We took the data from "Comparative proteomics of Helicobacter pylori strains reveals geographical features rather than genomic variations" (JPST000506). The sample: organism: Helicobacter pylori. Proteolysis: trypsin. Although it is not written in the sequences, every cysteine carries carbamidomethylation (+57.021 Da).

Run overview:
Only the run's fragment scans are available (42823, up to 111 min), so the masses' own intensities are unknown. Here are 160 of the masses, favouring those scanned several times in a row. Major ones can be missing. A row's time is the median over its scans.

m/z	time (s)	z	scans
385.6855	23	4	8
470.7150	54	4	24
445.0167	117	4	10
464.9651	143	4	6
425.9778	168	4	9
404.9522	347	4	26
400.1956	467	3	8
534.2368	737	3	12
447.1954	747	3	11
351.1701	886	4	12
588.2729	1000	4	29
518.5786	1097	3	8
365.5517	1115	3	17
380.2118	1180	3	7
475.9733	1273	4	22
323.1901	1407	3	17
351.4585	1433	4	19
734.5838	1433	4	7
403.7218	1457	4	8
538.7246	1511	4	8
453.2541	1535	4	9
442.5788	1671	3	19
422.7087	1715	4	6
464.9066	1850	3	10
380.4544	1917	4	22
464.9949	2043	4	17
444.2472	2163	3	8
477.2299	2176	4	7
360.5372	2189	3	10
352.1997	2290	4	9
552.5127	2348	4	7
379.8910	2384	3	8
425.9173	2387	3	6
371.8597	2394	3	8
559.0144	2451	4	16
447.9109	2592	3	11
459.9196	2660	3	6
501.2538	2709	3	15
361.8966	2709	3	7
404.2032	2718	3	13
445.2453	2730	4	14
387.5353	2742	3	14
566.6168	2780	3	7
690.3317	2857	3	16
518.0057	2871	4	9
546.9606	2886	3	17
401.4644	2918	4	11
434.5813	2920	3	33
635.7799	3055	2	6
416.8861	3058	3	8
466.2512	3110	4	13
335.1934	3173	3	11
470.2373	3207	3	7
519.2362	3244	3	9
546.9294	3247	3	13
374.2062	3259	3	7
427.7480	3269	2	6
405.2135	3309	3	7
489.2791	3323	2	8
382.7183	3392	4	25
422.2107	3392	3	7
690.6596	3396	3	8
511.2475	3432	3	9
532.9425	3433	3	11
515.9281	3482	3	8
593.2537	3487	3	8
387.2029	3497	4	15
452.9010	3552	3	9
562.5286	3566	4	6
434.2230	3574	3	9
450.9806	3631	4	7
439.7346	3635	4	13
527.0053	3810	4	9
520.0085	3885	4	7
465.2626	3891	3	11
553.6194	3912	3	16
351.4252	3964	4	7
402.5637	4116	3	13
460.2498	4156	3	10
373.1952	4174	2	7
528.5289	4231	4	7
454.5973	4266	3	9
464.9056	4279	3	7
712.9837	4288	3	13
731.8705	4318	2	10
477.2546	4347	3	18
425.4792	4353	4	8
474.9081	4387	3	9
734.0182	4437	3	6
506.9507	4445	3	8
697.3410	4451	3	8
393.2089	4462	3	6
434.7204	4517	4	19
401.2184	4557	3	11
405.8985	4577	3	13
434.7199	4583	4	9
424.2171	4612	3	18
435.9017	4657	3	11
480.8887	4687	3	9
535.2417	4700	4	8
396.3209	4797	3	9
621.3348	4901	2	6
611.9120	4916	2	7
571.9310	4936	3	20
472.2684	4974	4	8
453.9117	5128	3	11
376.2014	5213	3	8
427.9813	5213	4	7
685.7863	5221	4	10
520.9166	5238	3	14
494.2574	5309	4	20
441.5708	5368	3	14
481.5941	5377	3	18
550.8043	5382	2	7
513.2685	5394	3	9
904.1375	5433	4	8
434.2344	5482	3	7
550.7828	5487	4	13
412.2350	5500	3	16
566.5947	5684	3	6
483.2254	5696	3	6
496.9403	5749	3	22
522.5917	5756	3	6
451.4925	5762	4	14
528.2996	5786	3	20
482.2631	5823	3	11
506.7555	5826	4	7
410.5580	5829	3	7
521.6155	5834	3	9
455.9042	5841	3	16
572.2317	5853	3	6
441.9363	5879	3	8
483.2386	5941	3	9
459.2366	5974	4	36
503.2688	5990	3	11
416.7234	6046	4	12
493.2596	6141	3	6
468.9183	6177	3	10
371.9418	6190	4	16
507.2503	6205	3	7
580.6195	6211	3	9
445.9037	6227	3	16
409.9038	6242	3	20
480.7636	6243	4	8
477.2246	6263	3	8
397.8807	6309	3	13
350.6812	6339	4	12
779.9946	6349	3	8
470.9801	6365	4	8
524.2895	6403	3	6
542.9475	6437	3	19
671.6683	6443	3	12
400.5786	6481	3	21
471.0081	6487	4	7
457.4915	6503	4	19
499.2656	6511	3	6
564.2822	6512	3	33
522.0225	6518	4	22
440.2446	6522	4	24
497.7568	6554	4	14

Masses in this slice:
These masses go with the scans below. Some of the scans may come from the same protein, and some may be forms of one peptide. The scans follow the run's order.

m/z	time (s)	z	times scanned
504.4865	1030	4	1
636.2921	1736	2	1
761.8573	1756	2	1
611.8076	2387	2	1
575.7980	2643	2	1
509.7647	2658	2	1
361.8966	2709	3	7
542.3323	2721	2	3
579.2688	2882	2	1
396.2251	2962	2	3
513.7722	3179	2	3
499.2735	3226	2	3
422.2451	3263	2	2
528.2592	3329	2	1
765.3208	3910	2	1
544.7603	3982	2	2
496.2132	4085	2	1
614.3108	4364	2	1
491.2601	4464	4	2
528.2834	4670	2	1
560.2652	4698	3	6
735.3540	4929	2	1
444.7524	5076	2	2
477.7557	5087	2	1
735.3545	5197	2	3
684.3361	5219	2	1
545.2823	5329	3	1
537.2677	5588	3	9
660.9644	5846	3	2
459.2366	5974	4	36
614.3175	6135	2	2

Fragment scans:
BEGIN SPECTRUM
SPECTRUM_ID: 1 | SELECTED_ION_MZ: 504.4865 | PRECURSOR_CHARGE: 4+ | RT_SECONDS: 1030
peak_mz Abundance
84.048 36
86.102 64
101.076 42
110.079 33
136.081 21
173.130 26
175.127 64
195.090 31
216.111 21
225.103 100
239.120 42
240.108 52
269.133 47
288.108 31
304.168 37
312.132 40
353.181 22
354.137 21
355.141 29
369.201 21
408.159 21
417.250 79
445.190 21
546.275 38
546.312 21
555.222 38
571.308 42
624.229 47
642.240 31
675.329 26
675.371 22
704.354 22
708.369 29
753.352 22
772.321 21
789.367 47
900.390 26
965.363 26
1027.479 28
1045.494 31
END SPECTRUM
Peak labels: {"417.250": "y3 +IER", "675.329": "y5 +EE", "789.367": "y6 +N", "1045.494": "y8 +QQ", "312.132": "b3 +SHS", "555.222": "b5 +NE", "642.240": "b6 +S", "900.390": "y7-NH3", "1027.479": "y8-H2O", "408.159": "b4-H2O", "624.229": "b6-H2O"}
Plausible peptides: {"SHSNESLSQQQNEEIER": "probable"}

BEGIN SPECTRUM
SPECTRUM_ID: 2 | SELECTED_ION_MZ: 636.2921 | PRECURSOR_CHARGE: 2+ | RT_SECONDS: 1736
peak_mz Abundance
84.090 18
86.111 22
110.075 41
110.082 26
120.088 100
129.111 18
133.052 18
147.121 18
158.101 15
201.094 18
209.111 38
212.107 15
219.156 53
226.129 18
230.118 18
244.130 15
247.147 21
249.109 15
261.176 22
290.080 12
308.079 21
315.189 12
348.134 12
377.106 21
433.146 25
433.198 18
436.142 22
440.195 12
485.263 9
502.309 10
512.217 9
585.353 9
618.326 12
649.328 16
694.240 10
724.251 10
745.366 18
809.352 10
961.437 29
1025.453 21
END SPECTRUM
Peak labels: {"649.328": "y5", "809.352": "y6 +C", "1025.453": "y8 +SE", "247.147": "b2 +FV", "244.130": "y2-NH3", "485.263": "y4-NH3", "745.366": "y6-CH4SO", "961.437": "y8-CH4SO"}
Plausible peptides: {"FVSECM(+15.99)QLNK": "probable"}

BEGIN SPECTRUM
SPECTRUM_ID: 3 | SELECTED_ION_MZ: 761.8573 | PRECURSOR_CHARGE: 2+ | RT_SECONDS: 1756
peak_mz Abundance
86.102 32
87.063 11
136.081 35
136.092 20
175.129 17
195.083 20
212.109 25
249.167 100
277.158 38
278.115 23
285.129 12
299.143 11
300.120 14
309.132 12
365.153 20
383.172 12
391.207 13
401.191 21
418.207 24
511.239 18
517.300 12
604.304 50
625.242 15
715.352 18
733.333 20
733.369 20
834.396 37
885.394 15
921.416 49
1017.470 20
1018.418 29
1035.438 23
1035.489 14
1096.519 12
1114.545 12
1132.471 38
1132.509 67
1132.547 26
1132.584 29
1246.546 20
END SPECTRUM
Peak labels: {"418.207": "y3 +NER", "604.304": "y5 +SV", "834.396": "y7 +TE", "921.416": "y8 +S", "1035.489": "y9 +N", "1132.509": "y10 +P", "1246.546": "y11 +N", "277.158": "b2 +IY", "1017.470": "y9-H2O"}
Plausible peptides: {"IYNPNSTESVNER": "confident"}

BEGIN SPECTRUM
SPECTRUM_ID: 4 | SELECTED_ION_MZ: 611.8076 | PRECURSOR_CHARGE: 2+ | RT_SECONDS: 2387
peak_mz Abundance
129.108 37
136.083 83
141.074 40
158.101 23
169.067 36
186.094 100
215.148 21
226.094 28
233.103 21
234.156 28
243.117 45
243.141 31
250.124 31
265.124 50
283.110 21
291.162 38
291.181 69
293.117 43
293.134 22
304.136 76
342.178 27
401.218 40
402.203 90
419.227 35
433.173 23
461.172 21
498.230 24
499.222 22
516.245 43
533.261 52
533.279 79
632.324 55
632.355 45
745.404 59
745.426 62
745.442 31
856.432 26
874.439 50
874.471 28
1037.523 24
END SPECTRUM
Peak labels: {"291.162": "y3 +GSK", "419.227": "y4 +Q", "533.261": "y5 +N", "632.324": "y6 +V", "745.426": "y7 +L", "874.471": "y8 +E", "1037.523": "y9 +Y", "401.218": "y4-H2O", "402.203": "y4-NH3", "516.245": "y5-NH3", "461.172": "b4-NH3", "342.178": "int(VNQ)"}
Plausible peptides: {"ANYELVNQGSK": "confident"}

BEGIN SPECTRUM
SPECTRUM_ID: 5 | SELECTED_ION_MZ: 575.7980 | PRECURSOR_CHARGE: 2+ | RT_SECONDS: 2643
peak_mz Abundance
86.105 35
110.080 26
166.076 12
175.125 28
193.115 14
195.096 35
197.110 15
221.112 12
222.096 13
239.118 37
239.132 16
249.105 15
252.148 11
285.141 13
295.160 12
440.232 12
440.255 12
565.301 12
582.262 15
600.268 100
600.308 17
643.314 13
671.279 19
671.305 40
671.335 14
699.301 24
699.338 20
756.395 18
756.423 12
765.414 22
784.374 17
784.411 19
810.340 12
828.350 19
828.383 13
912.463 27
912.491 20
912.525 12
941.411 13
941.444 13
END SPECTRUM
Peak labels: {"565.301": "y5", "765.414": "y7 +SL", "912.491": "y8 +F", "239.118": "b2 +TH"}
Plausible peptides: {"THFSLSTTTR": "probable"}

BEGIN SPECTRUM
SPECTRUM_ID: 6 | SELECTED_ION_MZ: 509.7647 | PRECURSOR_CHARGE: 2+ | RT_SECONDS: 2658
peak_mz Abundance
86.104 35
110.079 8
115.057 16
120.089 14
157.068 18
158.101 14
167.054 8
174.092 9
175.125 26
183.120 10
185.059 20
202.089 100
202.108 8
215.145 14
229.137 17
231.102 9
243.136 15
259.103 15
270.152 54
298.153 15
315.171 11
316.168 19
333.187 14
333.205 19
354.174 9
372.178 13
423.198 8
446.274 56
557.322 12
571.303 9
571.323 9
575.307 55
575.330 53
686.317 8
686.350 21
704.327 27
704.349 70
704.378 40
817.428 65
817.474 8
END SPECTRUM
Peak labels: {"333.187": "y3 +SAR", "446.274": "y4 +L", "575.307": "y5 +E", "704.349": "y6 +E", "817.428": "y7 +I", "315.171": "b3 +SNI", "686.317": "b6 +EEL", "686.350": "y6-H2O", "185.059": "b2-NH3"}
Plausible peptides: {"SNIEELSAR": "confident"}

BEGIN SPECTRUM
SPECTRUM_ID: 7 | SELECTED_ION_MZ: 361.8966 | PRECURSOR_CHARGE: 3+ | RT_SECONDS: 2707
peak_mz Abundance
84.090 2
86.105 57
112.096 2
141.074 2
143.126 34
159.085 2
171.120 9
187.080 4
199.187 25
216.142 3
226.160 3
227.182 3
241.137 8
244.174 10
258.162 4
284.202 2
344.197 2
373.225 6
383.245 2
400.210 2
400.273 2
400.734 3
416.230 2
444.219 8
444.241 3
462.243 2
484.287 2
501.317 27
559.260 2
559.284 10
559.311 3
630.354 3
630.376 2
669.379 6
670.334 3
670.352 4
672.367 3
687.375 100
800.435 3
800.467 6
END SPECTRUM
Peak labels: {"400.273": "y3 +RPK", "501.317": "y4 +T", "630.354": "y5 +E", "687.375": "y6 +G", "344.197": "y6^2+", "800.467": "y7 +I", "400.734": "y7^2+", "284.202": "b3 +GIL", "383.245": "y3-NH3", "484.287": "y4-NH3", "669.379": "y6-H2O", "670.352": "y6-NH3"}
Plausible peptides: {"GILIGETRPK": "confident"}

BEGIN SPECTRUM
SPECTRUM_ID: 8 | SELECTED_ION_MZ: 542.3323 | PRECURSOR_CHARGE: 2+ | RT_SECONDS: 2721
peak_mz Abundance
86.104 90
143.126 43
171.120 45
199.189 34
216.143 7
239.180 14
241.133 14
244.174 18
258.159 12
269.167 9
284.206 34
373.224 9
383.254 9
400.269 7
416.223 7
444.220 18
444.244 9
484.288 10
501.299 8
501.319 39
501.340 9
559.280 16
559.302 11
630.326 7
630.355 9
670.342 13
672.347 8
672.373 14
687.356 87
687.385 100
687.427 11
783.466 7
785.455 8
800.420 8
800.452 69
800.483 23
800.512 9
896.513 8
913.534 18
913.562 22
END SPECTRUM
The same neutral mass as scan 7, in a different charge state and at about the same time. The peaks in common include that scan's y3, y4, y5, y6 and y7.
Peak labels: {"400.269": "y3 +RPK", "501.319": "y4 +T", "630.355": "y5 +E", "687.385": "y6 +G", "800.452": "y7 +I", "913.534": "y8 +L", "484.288": "y4-NH3", "670.342": "y6-NH3", "896.513": "y8-NH3", "444.220": "int(GETR)"}
Plausible peptides: {"GILIGETRPK": "confident"}

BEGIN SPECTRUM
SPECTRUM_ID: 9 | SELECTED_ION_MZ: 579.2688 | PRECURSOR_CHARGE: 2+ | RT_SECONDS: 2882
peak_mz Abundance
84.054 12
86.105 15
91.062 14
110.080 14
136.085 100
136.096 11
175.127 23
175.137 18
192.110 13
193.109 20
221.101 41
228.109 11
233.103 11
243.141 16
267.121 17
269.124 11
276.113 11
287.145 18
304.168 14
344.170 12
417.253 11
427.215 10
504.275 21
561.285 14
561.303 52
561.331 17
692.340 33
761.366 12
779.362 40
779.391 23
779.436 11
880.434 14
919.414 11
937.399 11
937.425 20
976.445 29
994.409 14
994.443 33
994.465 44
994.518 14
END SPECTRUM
Peak labels: {"417.253": "y3 +IER", "504.275": "y4 +S", "561.303": "y5 +G", "692.340": "y6 +M", "779.362": "y7 +S", "880.434": "y8 +T", "937.425": "y9 +G", "994.465": "y10 +G", "761.366": "y7-H2O", "919.414": "y9-H2O", "976.445": "y10-H2O"}
Plausible peptides: {"YGGTSMGSIER": "confident"}

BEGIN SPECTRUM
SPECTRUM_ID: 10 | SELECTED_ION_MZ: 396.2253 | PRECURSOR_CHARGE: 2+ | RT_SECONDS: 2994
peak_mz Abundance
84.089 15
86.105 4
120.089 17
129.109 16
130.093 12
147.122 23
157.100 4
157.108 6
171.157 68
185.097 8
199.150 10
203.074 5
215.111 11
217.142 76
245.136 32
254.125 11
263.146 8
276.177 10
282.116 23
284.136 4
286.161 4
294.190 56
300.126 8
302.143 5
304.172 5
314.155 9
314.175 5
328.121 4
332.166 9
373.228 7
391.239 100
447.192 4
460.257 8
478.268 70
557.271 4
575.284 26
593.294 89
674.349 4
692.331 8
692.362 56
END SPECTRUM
Peak labels: {"391.239": "y3 +PFK", "478.268": "y4 +S", "593.294": "y5 +D", "692.362": "y6 +V", "314.175": "b3 +VVD", "460.257": "y4-H2O", "575.284": "y5-H2O", "674.349": "y6-H2O", "447.192": "int(DSPF)"}
Plausible peptides: {"VVDSPFK": "confident"}

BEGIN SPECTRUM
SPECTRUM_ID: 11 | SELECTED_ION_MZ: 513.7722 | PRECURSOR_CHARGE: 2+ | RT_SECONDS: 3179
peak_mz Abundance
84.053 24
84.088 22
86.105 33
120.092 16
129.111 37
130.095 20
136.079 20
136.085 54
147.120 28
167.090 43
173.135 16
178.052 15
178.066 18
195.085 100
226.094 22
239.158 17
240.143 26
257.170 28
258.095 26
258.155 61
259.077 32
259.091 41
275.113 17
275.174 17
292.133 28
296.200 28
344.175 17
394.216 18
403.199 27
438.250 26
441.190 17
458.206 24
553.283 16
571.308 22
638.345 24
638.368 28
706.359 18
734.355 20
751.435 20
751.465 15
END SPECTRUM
Peak labels: {"275.174": "y2 +QK", "638.345": "y5 +SLY", "751.435": "y6 +I", "258.095": "b2-H2O", "259.077": "b2-NH3", "458.206": "b4-H2O", "734.355": "b6-H2O"}
Plausible peptides: {"QM(+15.99)ISLYQK": "probable"}

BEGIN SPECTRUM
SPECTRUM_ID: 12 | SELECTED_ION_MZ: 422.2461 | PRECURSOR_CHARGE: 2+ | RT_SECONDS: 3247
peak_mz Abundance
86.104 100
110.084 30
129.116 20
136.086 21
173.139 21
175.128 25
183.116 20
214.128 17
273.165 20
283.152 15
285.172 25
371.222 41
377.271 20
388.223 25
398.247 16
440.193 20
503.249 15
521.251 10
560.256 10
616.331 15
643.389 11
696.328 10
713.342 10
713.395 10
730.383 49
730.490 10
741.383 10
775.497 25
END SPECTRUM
Peak labels: {"388.223": "y3 +NVR", "503.249": "y4 +D", "616.331": "y5 +L", "730.383": "y6 +N"}
Plausible peptides: {"INLDNVR": "confident"}

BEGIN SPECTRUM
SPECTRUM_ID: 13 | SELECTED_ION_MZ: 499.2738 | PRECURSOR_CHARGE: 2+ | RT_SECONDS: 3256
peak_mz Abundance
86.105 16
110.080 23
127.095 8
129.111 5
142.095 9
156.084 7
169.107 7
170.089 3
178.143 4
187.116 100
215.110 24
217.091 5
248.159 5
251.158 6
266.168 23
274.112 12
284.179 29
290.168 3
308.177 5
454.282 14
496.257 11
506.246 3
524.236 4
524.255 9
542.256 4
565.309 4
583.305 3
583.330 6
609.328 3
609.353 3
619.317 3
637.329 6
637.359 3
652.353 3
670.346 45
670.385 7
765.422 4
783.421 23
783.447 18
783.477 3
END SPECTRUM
Peak labels: {"454.282": "y4", "583.330": "y5 +E", "670.346": "y6 +S", "783.447": "y7 +L", "565.309": "y5-H2O", "652.353": "y6-H2O", "765.422": "y7-H2O"}
Plausible peptides: {"DVLSEGLHK": "confident"}

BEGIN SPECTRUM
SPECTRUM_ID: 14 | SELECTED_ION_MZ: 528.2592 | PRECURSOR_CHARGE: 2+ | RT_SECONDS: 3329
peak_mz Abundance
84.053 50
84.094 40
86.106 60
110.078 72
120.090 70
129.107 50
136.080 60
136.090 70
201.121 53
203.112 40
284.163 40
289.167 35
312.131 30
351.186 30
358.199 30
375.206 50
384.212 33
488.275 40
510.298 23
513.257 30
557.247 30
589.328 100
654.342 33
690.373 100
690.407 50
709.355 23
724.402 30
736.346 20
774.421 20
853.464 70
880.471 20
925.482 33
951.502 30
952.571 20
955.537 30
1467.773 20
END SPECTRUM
Peak labels: {"488.275": "y4", "589.328": "y5 +T", "690.373": "y6 +T"}
Plausible peptides: {"DSYTTLAER": "probable"}

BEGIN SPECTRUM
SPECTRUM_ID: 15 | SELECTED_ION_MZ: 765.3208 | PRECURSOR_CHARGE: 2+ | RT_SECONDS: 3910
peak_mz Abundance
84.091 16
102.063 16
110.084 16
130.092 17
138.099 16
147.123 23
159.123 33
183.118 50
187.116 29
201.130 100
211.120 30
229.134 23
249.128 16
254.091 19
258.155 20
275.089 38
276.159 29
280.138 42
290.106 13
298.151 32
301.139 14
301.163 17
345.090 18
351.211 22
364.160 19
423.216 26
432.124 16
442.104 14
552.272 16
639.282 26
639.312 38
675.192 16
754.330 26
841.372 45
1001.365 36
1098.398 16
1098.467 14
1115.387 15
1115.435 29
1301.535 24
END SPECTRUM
Peak labels: {"276.159": "y2 +EK", "552.272": "y4 +EF", "639.312": "y5 +S", "754.330": "y6 +D", "841.372": "y7 +S", "1115.435": "y9 +NC", "1301.535": "y11 +SV", "1098.398": "y9-NH3"}
Plausible peptides: {"EVSVNCSDSEFEK": "confident"}

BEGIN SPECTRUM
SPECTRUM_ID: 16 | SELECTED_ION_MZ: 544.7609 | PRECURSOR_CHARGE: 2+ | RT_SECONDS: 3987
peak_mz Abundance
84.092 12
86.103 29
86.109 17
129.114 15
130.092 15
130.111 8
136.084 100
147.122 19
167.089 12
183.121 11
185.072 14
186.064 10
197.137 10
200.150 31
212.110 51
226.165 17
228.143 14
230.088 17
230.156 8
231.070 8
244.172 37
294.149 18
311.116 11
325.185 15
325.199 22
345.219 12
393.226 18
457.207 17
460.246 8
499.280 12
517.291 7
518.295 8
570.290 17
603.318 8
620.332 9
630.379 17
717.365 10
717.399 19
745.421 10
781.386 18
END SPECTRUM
Peak labels: {"294.149": "y2 +M(+15.99)K", "457.207": "y3 +Y", "570.290": "y4 +I", "781.386": "y6 +PN"}
Plausible peptides: {"SGYPNIYM(+15.99)K": "probable"}

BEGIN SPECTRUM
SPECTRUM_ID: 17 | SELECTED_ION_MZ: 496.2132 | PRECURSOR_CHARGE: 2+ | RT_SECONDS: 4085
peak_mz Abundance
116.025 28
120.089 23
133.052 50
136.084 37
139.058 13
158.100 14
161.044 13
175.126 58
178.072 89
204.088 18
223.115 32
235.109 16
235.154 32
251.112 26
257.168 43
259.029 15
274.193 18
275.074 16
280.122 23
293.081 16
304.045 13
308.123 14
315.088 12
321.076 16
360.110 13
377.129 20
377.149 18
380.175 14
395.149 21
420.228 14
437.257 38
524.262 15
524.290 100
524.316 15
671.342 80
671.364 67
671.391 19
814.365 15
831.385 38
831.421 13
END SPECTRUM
Peak labels: {"274.193": "y2 +VR", "437.257": "y3 +Y", "524.290": "y4 +S", "671.342": "y5 +F", "831.385": "y6 +C", "321.076": "b2 +CC", "257.168": "y2-NH3", "420.228": "y3-NH3", "814.365": "y6-NH3", "293.081": "a2"}
Plausible peptides: {"CCFSYVR": "confident"}

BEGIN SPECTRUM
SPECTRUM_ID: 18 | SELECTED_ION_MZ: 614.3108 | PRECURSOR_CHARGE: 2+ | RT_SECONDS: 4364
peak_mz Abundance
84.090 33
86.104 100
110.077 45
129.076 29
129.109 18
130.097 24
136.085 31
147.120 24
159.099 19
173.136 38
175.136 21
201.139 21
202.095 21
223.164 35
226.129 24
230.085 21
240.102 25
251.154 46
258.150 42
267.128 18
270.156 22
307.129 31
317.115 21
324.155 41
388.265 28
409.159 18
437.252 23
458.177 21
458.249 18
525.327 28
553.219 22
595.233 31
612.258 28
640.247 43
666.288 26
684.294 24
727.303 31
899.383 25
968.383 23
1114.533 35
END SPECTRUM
Peak labels: {"1114.533": "y9", "258.150": "y2-NH3"}
Plausible peptides: {"LSSNDWHIQK": "possible"}

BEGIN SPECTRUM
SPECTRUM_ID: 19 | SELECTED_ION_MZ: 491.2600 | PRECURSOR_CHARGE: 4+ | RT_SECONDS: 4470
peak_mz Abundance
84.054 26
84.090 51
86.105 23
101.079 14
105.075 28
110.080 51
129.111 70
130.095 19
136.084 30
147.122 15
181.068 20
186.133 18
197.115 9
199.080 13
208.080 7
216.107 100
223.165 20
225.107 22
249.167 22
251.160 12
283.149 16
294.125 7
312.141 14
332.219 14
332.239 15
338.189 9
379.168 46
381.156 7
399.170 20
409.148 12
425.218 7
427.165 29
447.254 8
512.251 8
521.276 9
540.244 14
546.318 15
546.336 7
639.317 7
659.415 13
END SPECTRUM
Peak labels: {"447.254": "y4", "546.318": "y5 +V", "659.415": "y6 +I", "379.168": "b3 +SQY"}
Plausible peptides: {"SQYLTQGVDSSHIVDGKK": "possible"}

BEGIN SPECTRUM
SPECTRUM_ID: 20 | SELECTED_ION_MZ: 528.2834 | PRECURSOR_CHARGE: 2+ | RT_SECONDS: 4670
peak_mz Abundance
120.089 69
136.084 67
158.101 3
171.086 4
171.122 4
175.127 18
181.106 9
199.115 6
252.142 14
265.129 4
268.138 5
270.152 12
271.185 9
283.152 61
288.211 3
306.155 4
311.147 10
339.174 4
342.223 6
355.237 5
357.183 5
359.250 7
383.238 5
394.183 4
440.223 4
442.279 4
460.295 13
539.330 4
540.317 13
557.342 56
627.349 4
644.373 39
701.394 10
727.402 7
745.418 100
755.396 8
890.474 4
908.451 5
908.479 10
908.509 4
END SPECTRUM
Peak labels: {"460.295": "y4", "557.342": "y5 +P", "644.373": "y6 +S", "745.418": "y7 +T", "908.479": "y8 +Y", "442.279": "y4-H2O", "539.330": "y5-H2O", "540.317": "y5-NH3", "627.349": "y6-NH3", "727.402": "y7-H2O", "890.474": "y8-H2O", "394.183": "b3-H2O"}
Plausible peptides: {"FYTSPTAIR": "confident"}

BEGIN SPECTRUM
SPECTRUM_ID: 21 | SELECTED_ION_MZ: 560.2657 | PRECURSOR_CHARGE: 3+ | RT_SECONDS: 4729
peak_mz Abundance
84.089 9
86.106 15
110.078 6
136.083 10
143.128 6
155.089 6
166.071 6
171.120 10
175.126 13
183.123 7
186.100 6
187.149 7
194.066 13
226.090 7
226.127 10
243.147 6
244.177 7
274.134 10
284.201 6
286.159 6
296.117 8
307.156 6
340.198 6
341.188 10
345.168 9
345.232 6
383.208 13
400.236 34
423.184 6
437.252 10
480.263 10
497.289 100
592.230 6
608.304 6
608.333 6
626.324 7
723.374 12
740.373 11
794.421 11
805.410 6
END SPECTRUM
Peak labels: {"400.236": "y4", "497.289": "y5 +P", "626.324": "y6 +E", "740.373": "y7 +N", "284.201": "b3 +VAL", "286.159": "y3-NH3", "383.208": "y4-NH3", "480.263": "y5-NH3", "608.304": "y6-H2O"}
Plausible peptides: {"VALCYGQM(+15.99)NEPPGAR": "probable"}

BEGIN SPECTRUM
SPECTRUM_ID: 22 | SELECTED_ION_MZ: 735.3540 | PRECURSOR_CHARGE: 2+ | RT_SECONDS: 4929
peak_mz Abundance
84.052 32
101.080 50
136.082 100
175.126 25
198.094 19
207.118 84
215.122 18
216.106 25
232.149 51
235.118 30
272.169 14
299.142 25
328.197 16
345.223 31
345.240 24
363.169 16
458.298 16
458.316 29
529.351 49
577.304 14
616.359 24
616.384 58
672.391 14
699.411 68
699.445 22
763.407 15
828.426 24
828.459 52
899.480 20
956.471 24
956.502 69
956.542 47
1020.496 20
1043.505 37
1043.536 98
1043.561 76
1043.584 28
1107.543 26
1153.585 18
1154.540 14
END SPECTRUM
Peak labels: {"345.223": "y3 +LGR", "458.316": "y4 +L", "529.351": "y5 +A", "616.384": "y6 +S", "763.407": "y7 +M(+15.99)", "1020.496": "y10 +GAE", "1107.543": "y11 +S", "363.169": "b3 +YAQ", "328.197": "y3-NH3", "828.459": "y8-CH4SO"}
Plausible peptides: {"YAQSGAEM(+15.99)SALLGR": "confident"}

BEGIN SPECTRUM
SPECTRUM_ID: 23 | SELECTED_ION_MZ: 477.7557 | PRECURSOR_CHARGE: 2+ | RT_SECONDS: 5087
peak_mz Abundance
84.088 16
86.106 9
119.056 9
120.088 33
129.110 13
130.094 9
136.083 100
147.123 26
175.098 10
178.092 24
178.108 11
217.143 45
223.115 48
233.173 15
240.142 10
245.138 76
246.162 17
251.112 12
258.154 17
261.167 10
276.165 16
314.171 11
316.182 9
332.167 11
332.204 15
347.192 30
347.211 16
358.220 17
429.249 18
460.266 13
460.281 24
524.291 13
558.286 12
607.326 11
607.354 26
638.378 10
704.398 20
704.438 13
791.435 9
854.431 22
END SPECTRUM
Peak labels: {"347.192": "y3 +AEK", "460.281": "y4 +I", "607.354": "y5 +F", "704.398": "y6 +P", "791.435": "y7 +S"}
Plausible peptides: {"YSPFIAEK": "probable"}

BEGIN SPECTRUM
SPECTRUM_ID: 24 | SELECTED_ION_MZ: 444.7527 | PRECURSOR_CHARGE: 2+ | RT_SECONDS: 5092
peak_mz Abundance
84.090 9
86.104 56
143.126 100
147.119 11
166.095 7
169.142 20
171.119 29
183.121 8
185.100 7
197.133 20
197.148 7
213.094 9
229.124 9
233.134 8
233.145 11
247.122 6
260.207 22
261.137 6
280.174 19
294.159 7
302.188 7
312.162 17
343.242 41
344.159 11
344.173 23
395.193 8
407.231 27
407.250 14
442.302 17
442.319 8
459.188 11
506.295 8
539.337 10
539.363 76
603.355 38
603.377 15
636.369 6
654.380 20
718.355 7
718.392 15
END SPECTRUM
Peak labels: {"407.231": "y3 +M(+15.99)LK", "506.295": "y4 +V", "603.355": "y5 +P", "718.392": "y6 +D", "442.302": "y4-CH4SO", "654.380": "y6-CH4SO"}
Plausible peptides: {"GLDPVM(+15.99)LK": "probable"}

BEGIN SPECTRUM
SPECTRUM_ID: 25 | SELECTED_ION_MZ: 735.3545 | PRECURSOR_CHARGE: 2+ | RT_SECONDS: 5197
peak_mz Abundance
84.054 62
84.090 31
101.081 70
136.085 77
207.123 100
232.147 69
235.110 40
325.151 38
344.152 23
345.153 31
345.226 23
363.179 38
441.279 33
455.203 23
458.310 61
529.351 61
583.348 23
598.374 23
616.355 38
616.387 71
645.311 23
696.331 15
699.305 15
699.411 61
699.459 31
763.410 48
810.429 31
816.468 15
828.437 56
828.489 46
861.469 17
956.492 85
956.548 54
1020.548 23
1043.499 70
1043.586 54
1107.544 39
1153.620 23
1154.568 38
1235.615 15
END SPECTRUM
The same precursor as scan 22, but 4 min later. The peaks in common include that scan's y3, y4, y5, y6, y7 and y11.
Peak labels: {"345.226": "y3 +LGR", "458.310": "y4 +L", "529.351": "y5 +A", "616.387": "y6 +S", "763.410": "y7 +M(+15.99)", "1107.544": "y11", "1235.615": "y12 +Q", "235.110": "b2 +YA", "441.279": "y4-NH3", "598.374": "y6-H2O", "645.311": "y13-NH3^2+", "345.153": "b3-H2O"}
Plausible peptides: {"YAQSGAEM(+15.99)SALLGR": "confident"}

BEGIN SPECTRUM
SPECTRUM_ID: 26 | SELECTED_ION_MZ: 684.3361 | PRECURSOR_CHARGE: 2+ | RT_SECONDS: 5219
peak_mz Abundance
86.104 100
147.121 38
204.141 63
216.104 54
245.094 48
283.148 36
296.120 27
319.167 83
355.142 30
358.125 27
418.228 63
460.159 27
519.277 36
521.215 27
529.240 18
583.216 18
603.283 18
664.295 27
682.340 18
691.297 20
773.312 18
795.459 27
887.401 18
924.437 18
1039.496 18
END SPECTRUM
Peak labels: {"319.167": "y3 +DGK", "418.228": "y4 +V", "519.277": "y5 +T", "682.340": "y6 +Y", "1039.496": "y9 +DEI"}
Plausible peptides: {"ISQDEIYTVDGK": "probable"}

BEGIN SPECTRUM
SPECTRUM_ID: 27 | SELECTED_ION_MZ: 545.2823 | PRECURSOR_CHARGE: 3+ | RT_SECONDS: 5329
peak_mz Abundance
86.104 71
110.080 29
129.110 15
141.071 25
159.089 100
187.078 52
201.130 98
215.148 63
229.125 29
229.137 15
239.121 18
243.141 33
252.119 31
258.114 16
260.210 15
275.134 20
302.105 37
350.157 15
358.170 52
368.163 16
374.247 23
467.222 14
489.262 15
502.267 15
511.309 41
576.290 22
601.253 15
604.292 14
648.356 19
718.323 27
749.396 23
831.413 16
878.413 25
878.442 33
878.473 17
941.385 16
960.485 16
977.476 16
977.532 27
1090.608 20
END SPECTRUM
Peak labels: {"648.356": "y5", "749.396": "y6 +T", "878.442": "y7 +E", "977.532": "y8 +V", "489.262": "y8^2+", "1090.608": "y9 +I", "960.485": "y8-NH3"}
Plausible peptides: {"DADIEIVETHHNLK": "probable"}

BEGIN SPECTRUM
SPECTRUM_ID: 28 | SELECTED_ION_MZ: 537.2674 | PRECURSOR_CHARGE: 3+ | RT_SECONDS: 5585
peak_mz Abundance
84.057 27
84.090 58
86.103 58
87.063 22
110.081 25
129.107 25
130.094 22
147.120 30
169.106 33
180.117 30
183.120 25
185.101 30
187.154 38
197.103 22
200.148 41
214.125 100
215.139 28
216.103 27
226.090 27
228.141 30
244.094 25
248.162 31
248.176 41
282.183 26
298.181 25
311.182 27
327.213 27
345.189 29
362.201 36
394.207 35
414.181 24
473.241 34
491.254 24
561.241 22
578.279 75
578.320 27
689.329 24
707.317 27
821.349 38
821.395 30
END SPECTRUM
Peak labels: {"248.162": "y2 +TK", "362.201": "y3 +N", "491.254": "y4 +E", "578.279": "y5 +S", "707.317": "y6 +E", "821.349": "y7 +N", "473.241": "y4-H2O", "561.241": "y5-NH3"}
Plausible peptides: {"VNITTLM(+15.99)NESENTK": "probable"}

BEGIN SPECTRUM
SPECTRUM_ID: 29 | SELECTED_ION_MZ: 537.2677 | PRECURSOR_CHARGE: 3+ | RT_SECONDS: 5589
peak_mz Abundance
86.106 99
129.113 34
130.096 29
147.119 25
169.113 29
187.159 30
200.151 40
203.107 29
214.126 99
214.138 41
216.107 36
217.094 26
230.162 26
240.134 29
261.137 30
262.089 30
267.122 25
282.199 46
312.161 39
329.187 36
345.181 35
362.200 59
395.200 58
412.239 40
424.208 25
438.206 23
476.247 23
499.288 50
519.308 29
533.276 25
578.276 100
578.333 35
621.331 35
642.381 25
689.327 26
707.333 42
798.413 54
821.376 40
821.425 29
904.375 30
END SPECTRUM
Same precursor as scan 28 and at about the same time. Recurring here: scan 28's y3, y5 and y6.
Peak labels: {"362.200": "y3 +NTK", "578.276": "y5 +SE", "707.333": "y6 +E", "821.376": "y7 +N", "642.381": "b6", "345.181": "y3-NH3"}
Plausible peptides: {"VNITTLM(+15.99)NESENTK": "probable"}

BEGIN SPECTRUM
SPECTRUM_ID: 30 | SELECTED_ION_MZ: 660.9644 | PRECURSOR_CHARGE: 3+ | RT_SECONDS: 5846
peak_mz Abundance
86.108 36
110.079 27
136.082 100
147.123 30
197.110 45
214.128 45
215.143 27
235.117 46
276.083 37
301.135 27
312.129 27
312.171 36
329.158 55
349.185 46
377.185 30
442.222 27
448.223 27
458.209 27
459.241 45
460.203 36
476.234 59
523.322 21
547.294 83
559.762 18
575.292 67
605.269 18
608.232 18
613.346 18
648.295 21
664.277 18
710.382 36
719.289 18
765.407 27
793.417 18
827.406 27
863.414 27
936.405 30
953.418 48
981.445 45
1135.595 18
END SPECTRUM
Peak labels: {"214.128": "b2 +GR", "329.158": "b3 +D", "476.234": "b4 +F", "575.292": "b5 +V", "981.445": "b8 +YNE", "460.203": "y4-NH3", "953.418": "y15-H2O^2+", "312.129": "b3-NH3", "458.209": "b4-H2O", "605.269": "b10-H2O^2+", "377.185": "int(VYN)"}
Plausible peptides: {"GRDFVYNEM(+15.99)VNYQSDK": "probable"}

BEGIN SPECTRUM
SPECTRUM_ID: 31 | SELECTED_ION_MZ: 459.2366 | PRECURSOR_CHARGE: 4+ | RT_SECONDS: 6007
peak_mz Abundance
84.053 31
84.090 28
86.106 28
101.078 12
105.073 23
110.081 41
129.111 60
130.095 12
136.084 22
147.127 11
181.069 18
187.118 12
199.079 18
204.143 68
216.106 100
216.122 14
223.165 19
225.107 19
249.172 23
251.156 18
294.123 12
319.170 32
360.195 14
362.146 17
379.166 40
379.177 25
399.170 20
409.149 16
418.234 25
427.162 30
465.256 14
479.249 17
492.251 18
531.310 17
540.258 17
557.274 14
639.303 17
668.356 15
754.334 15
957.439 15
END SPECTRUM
Peak labels: {"319.170": "y3 +DGK", "418.234": "y4 +V", "379.166": "b3 +SQY", "492.251": "b4 +L"}
Plausible peptides: {"SQYLTQGVDSSHIVDGK": "possible", "SQYITQGVDSSHIVDGK": "unlikely"}

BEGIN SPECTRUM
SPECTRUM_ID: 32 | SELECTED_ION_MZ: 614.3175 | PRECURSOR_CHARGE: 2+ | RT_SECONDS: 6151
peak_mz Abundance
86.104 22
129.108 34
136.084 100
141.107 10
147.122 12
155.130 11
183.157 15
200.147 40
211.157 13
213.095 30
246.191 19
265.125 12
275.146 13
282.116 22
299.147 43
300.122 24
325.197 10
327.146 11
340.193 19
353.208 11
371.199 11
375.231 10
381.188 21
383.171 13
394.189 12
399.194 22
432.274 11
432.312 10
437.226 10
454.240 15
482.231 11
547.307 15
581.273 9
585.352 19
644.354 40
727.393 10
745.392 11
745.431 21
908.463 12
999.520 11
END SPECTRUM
Peak labels: {"432.274": "y4", "547.307": "y5 +D", "644.354": "y6 +P", "908.463": "y8 +YT", "727.393": "y7-H2O"}
Plausible peptides: {"GVYYTPDSVVK": "probable"}

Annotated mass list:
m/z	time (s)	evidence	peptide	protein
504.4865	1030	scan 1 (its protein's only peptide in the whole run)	SHSNESLSQQQNEEIER	nixA (rests on one peptide)
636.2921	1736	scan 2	FVSECM(+15.99)QLNK	glmM
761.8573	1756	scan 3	IYNPNSTESVNER	nrdB
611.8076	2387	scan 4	ANYELVNQGSK	DUF4006 family protein (A0AB73HK52)
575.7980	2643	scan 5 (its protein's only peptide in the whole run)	THFSLSTTTR	gmk (rests on one peptide)
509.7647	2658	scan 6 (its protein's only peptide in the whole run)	SNIEELSAR	glmS (rests on one peptide)
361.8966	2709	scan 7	GILIGETRPK	Polymer-forming cytoskeletal family protein (A0A2T6VND7)
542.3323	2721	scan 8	GILIGETRPK	Polymer-forming cytoskeletal family protein (A0A2T6VND7)
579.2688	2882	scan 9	YGGTSMGSIER	lysC
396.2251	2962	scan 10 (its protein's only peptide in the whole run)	VVDSPFK	rpsR (rests on one peptide)
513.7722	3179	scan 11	QM(+15.99)ISLYQK	galU
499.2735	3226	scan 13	DVLSEGLHK	a variant or close relative of Tumor necrosis factor alpha-inducing protein (A0A1V3BF18)
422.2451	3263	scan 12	INLDNVR	site-specific DNA-methyltransferase (adenine-specific) (A0AAN1MXD9)
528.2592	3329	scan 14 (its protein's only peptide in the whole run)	DSYTTLAER	J domain-containing protein (A0AB74KLY8) (rests on one peptide)
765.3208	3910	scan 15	EVSVNCSDSEFEK	a variant or close relative of Anthranilate synthase component 1 (A0AB36S0Y2)
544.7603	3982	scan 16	SGYPNIYM(+15.99)K	Translocation protein TolB (A0A1Q9JBX9)
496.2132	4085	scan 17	CCFSYVR	galU
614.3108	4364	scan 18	LSSNDWHIQK (uncertain)	META domain-containing protein (A0AAW8XFD2), if the peptide is right
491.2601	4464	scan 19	SQYLTQGVDSSHIVDGKK (uncertain)	a variant or close relative of Tumor necrosis factor alpha-inducing protein (A0A1V3BF18), if the peptide is right
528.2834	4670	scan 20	FYTSPTAIR	acsA
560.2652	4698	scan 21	VALCYGQM(+15.99)NEPPGAR	atpD
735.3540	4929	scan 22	YAQSGAEM(+15.99)SALLGR	atpD
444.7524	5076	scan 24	GLDPVM(+15.99)LK	histidine kinase (A0A7K1P1L9)
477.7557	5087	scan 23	YSPFIAEK	murE
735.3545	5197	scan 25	YAQSGAEM(+15.99)SALLGR	atpD
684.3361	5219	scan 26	ISQDEIYTVDGK	histidine kinase (A0A7K1P1L9)
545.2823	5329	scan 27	DADIEIVETHHNLK	dapB
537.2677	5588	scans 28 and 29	VNITTLM(+15.99)NESENTK	histidine kinase (A0A7K1P1L9)
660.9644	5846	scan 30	GRDFVYNEM(+15.99)VNYQSDK	acsA
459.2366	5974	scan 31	SQYLTQGVDSSHIVDGK (I or L uncertain)	a variant or close relative of Tumor necrosis factor alpha-inducing protein (A0A1V3BF18)
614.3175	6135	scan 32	GVYYTPDSVVK	site-specific DNA-methyltransferase (adenine-specific) (A0AAN1MXD9)

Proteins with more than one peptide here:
- Scans 11 and 17: 2 peptides of UTP--glucose-1-phosphate uridylyltransferase (galU, A0A0K9MLR4). These scans cover residues 95-101 and 144-151 of its 273 residues.
- Scans 12 and 32: 2 peptides of site-specific DNA-methyltransferase (adenine-specific) (C2842_07025, A0AAN1MXD9). These scans cover residues 235-241 and 317-327 of its 1199 residues.
- Scans 13 and 31: 2 peptides of Tumor necrosis factor alpha-inducing protein (B0X41_04815, A0A1V3BF18) or of its close relatives. Scan 19 may belong here too.
- Scans 20 and 30: 2 peptides of Acetyl-coenzyme A synthetase (acsA, O25686). These scans cover residues 238-253 and 360-368 of its 662 residues.
- Scans 21, 22 and 25: 2 peptides of ATP synthase subunit beta (atpD, P55988). These scans cover residues 208-222 and 254-267 of its 469 residues.
- Scans 24, 26, 28 and 29: 3 peptides of histidine kinase (F7218_05885, A0A7K1P1L9). These scans cover residues 436-443, 552-563 and 663-676 of its 810 residues.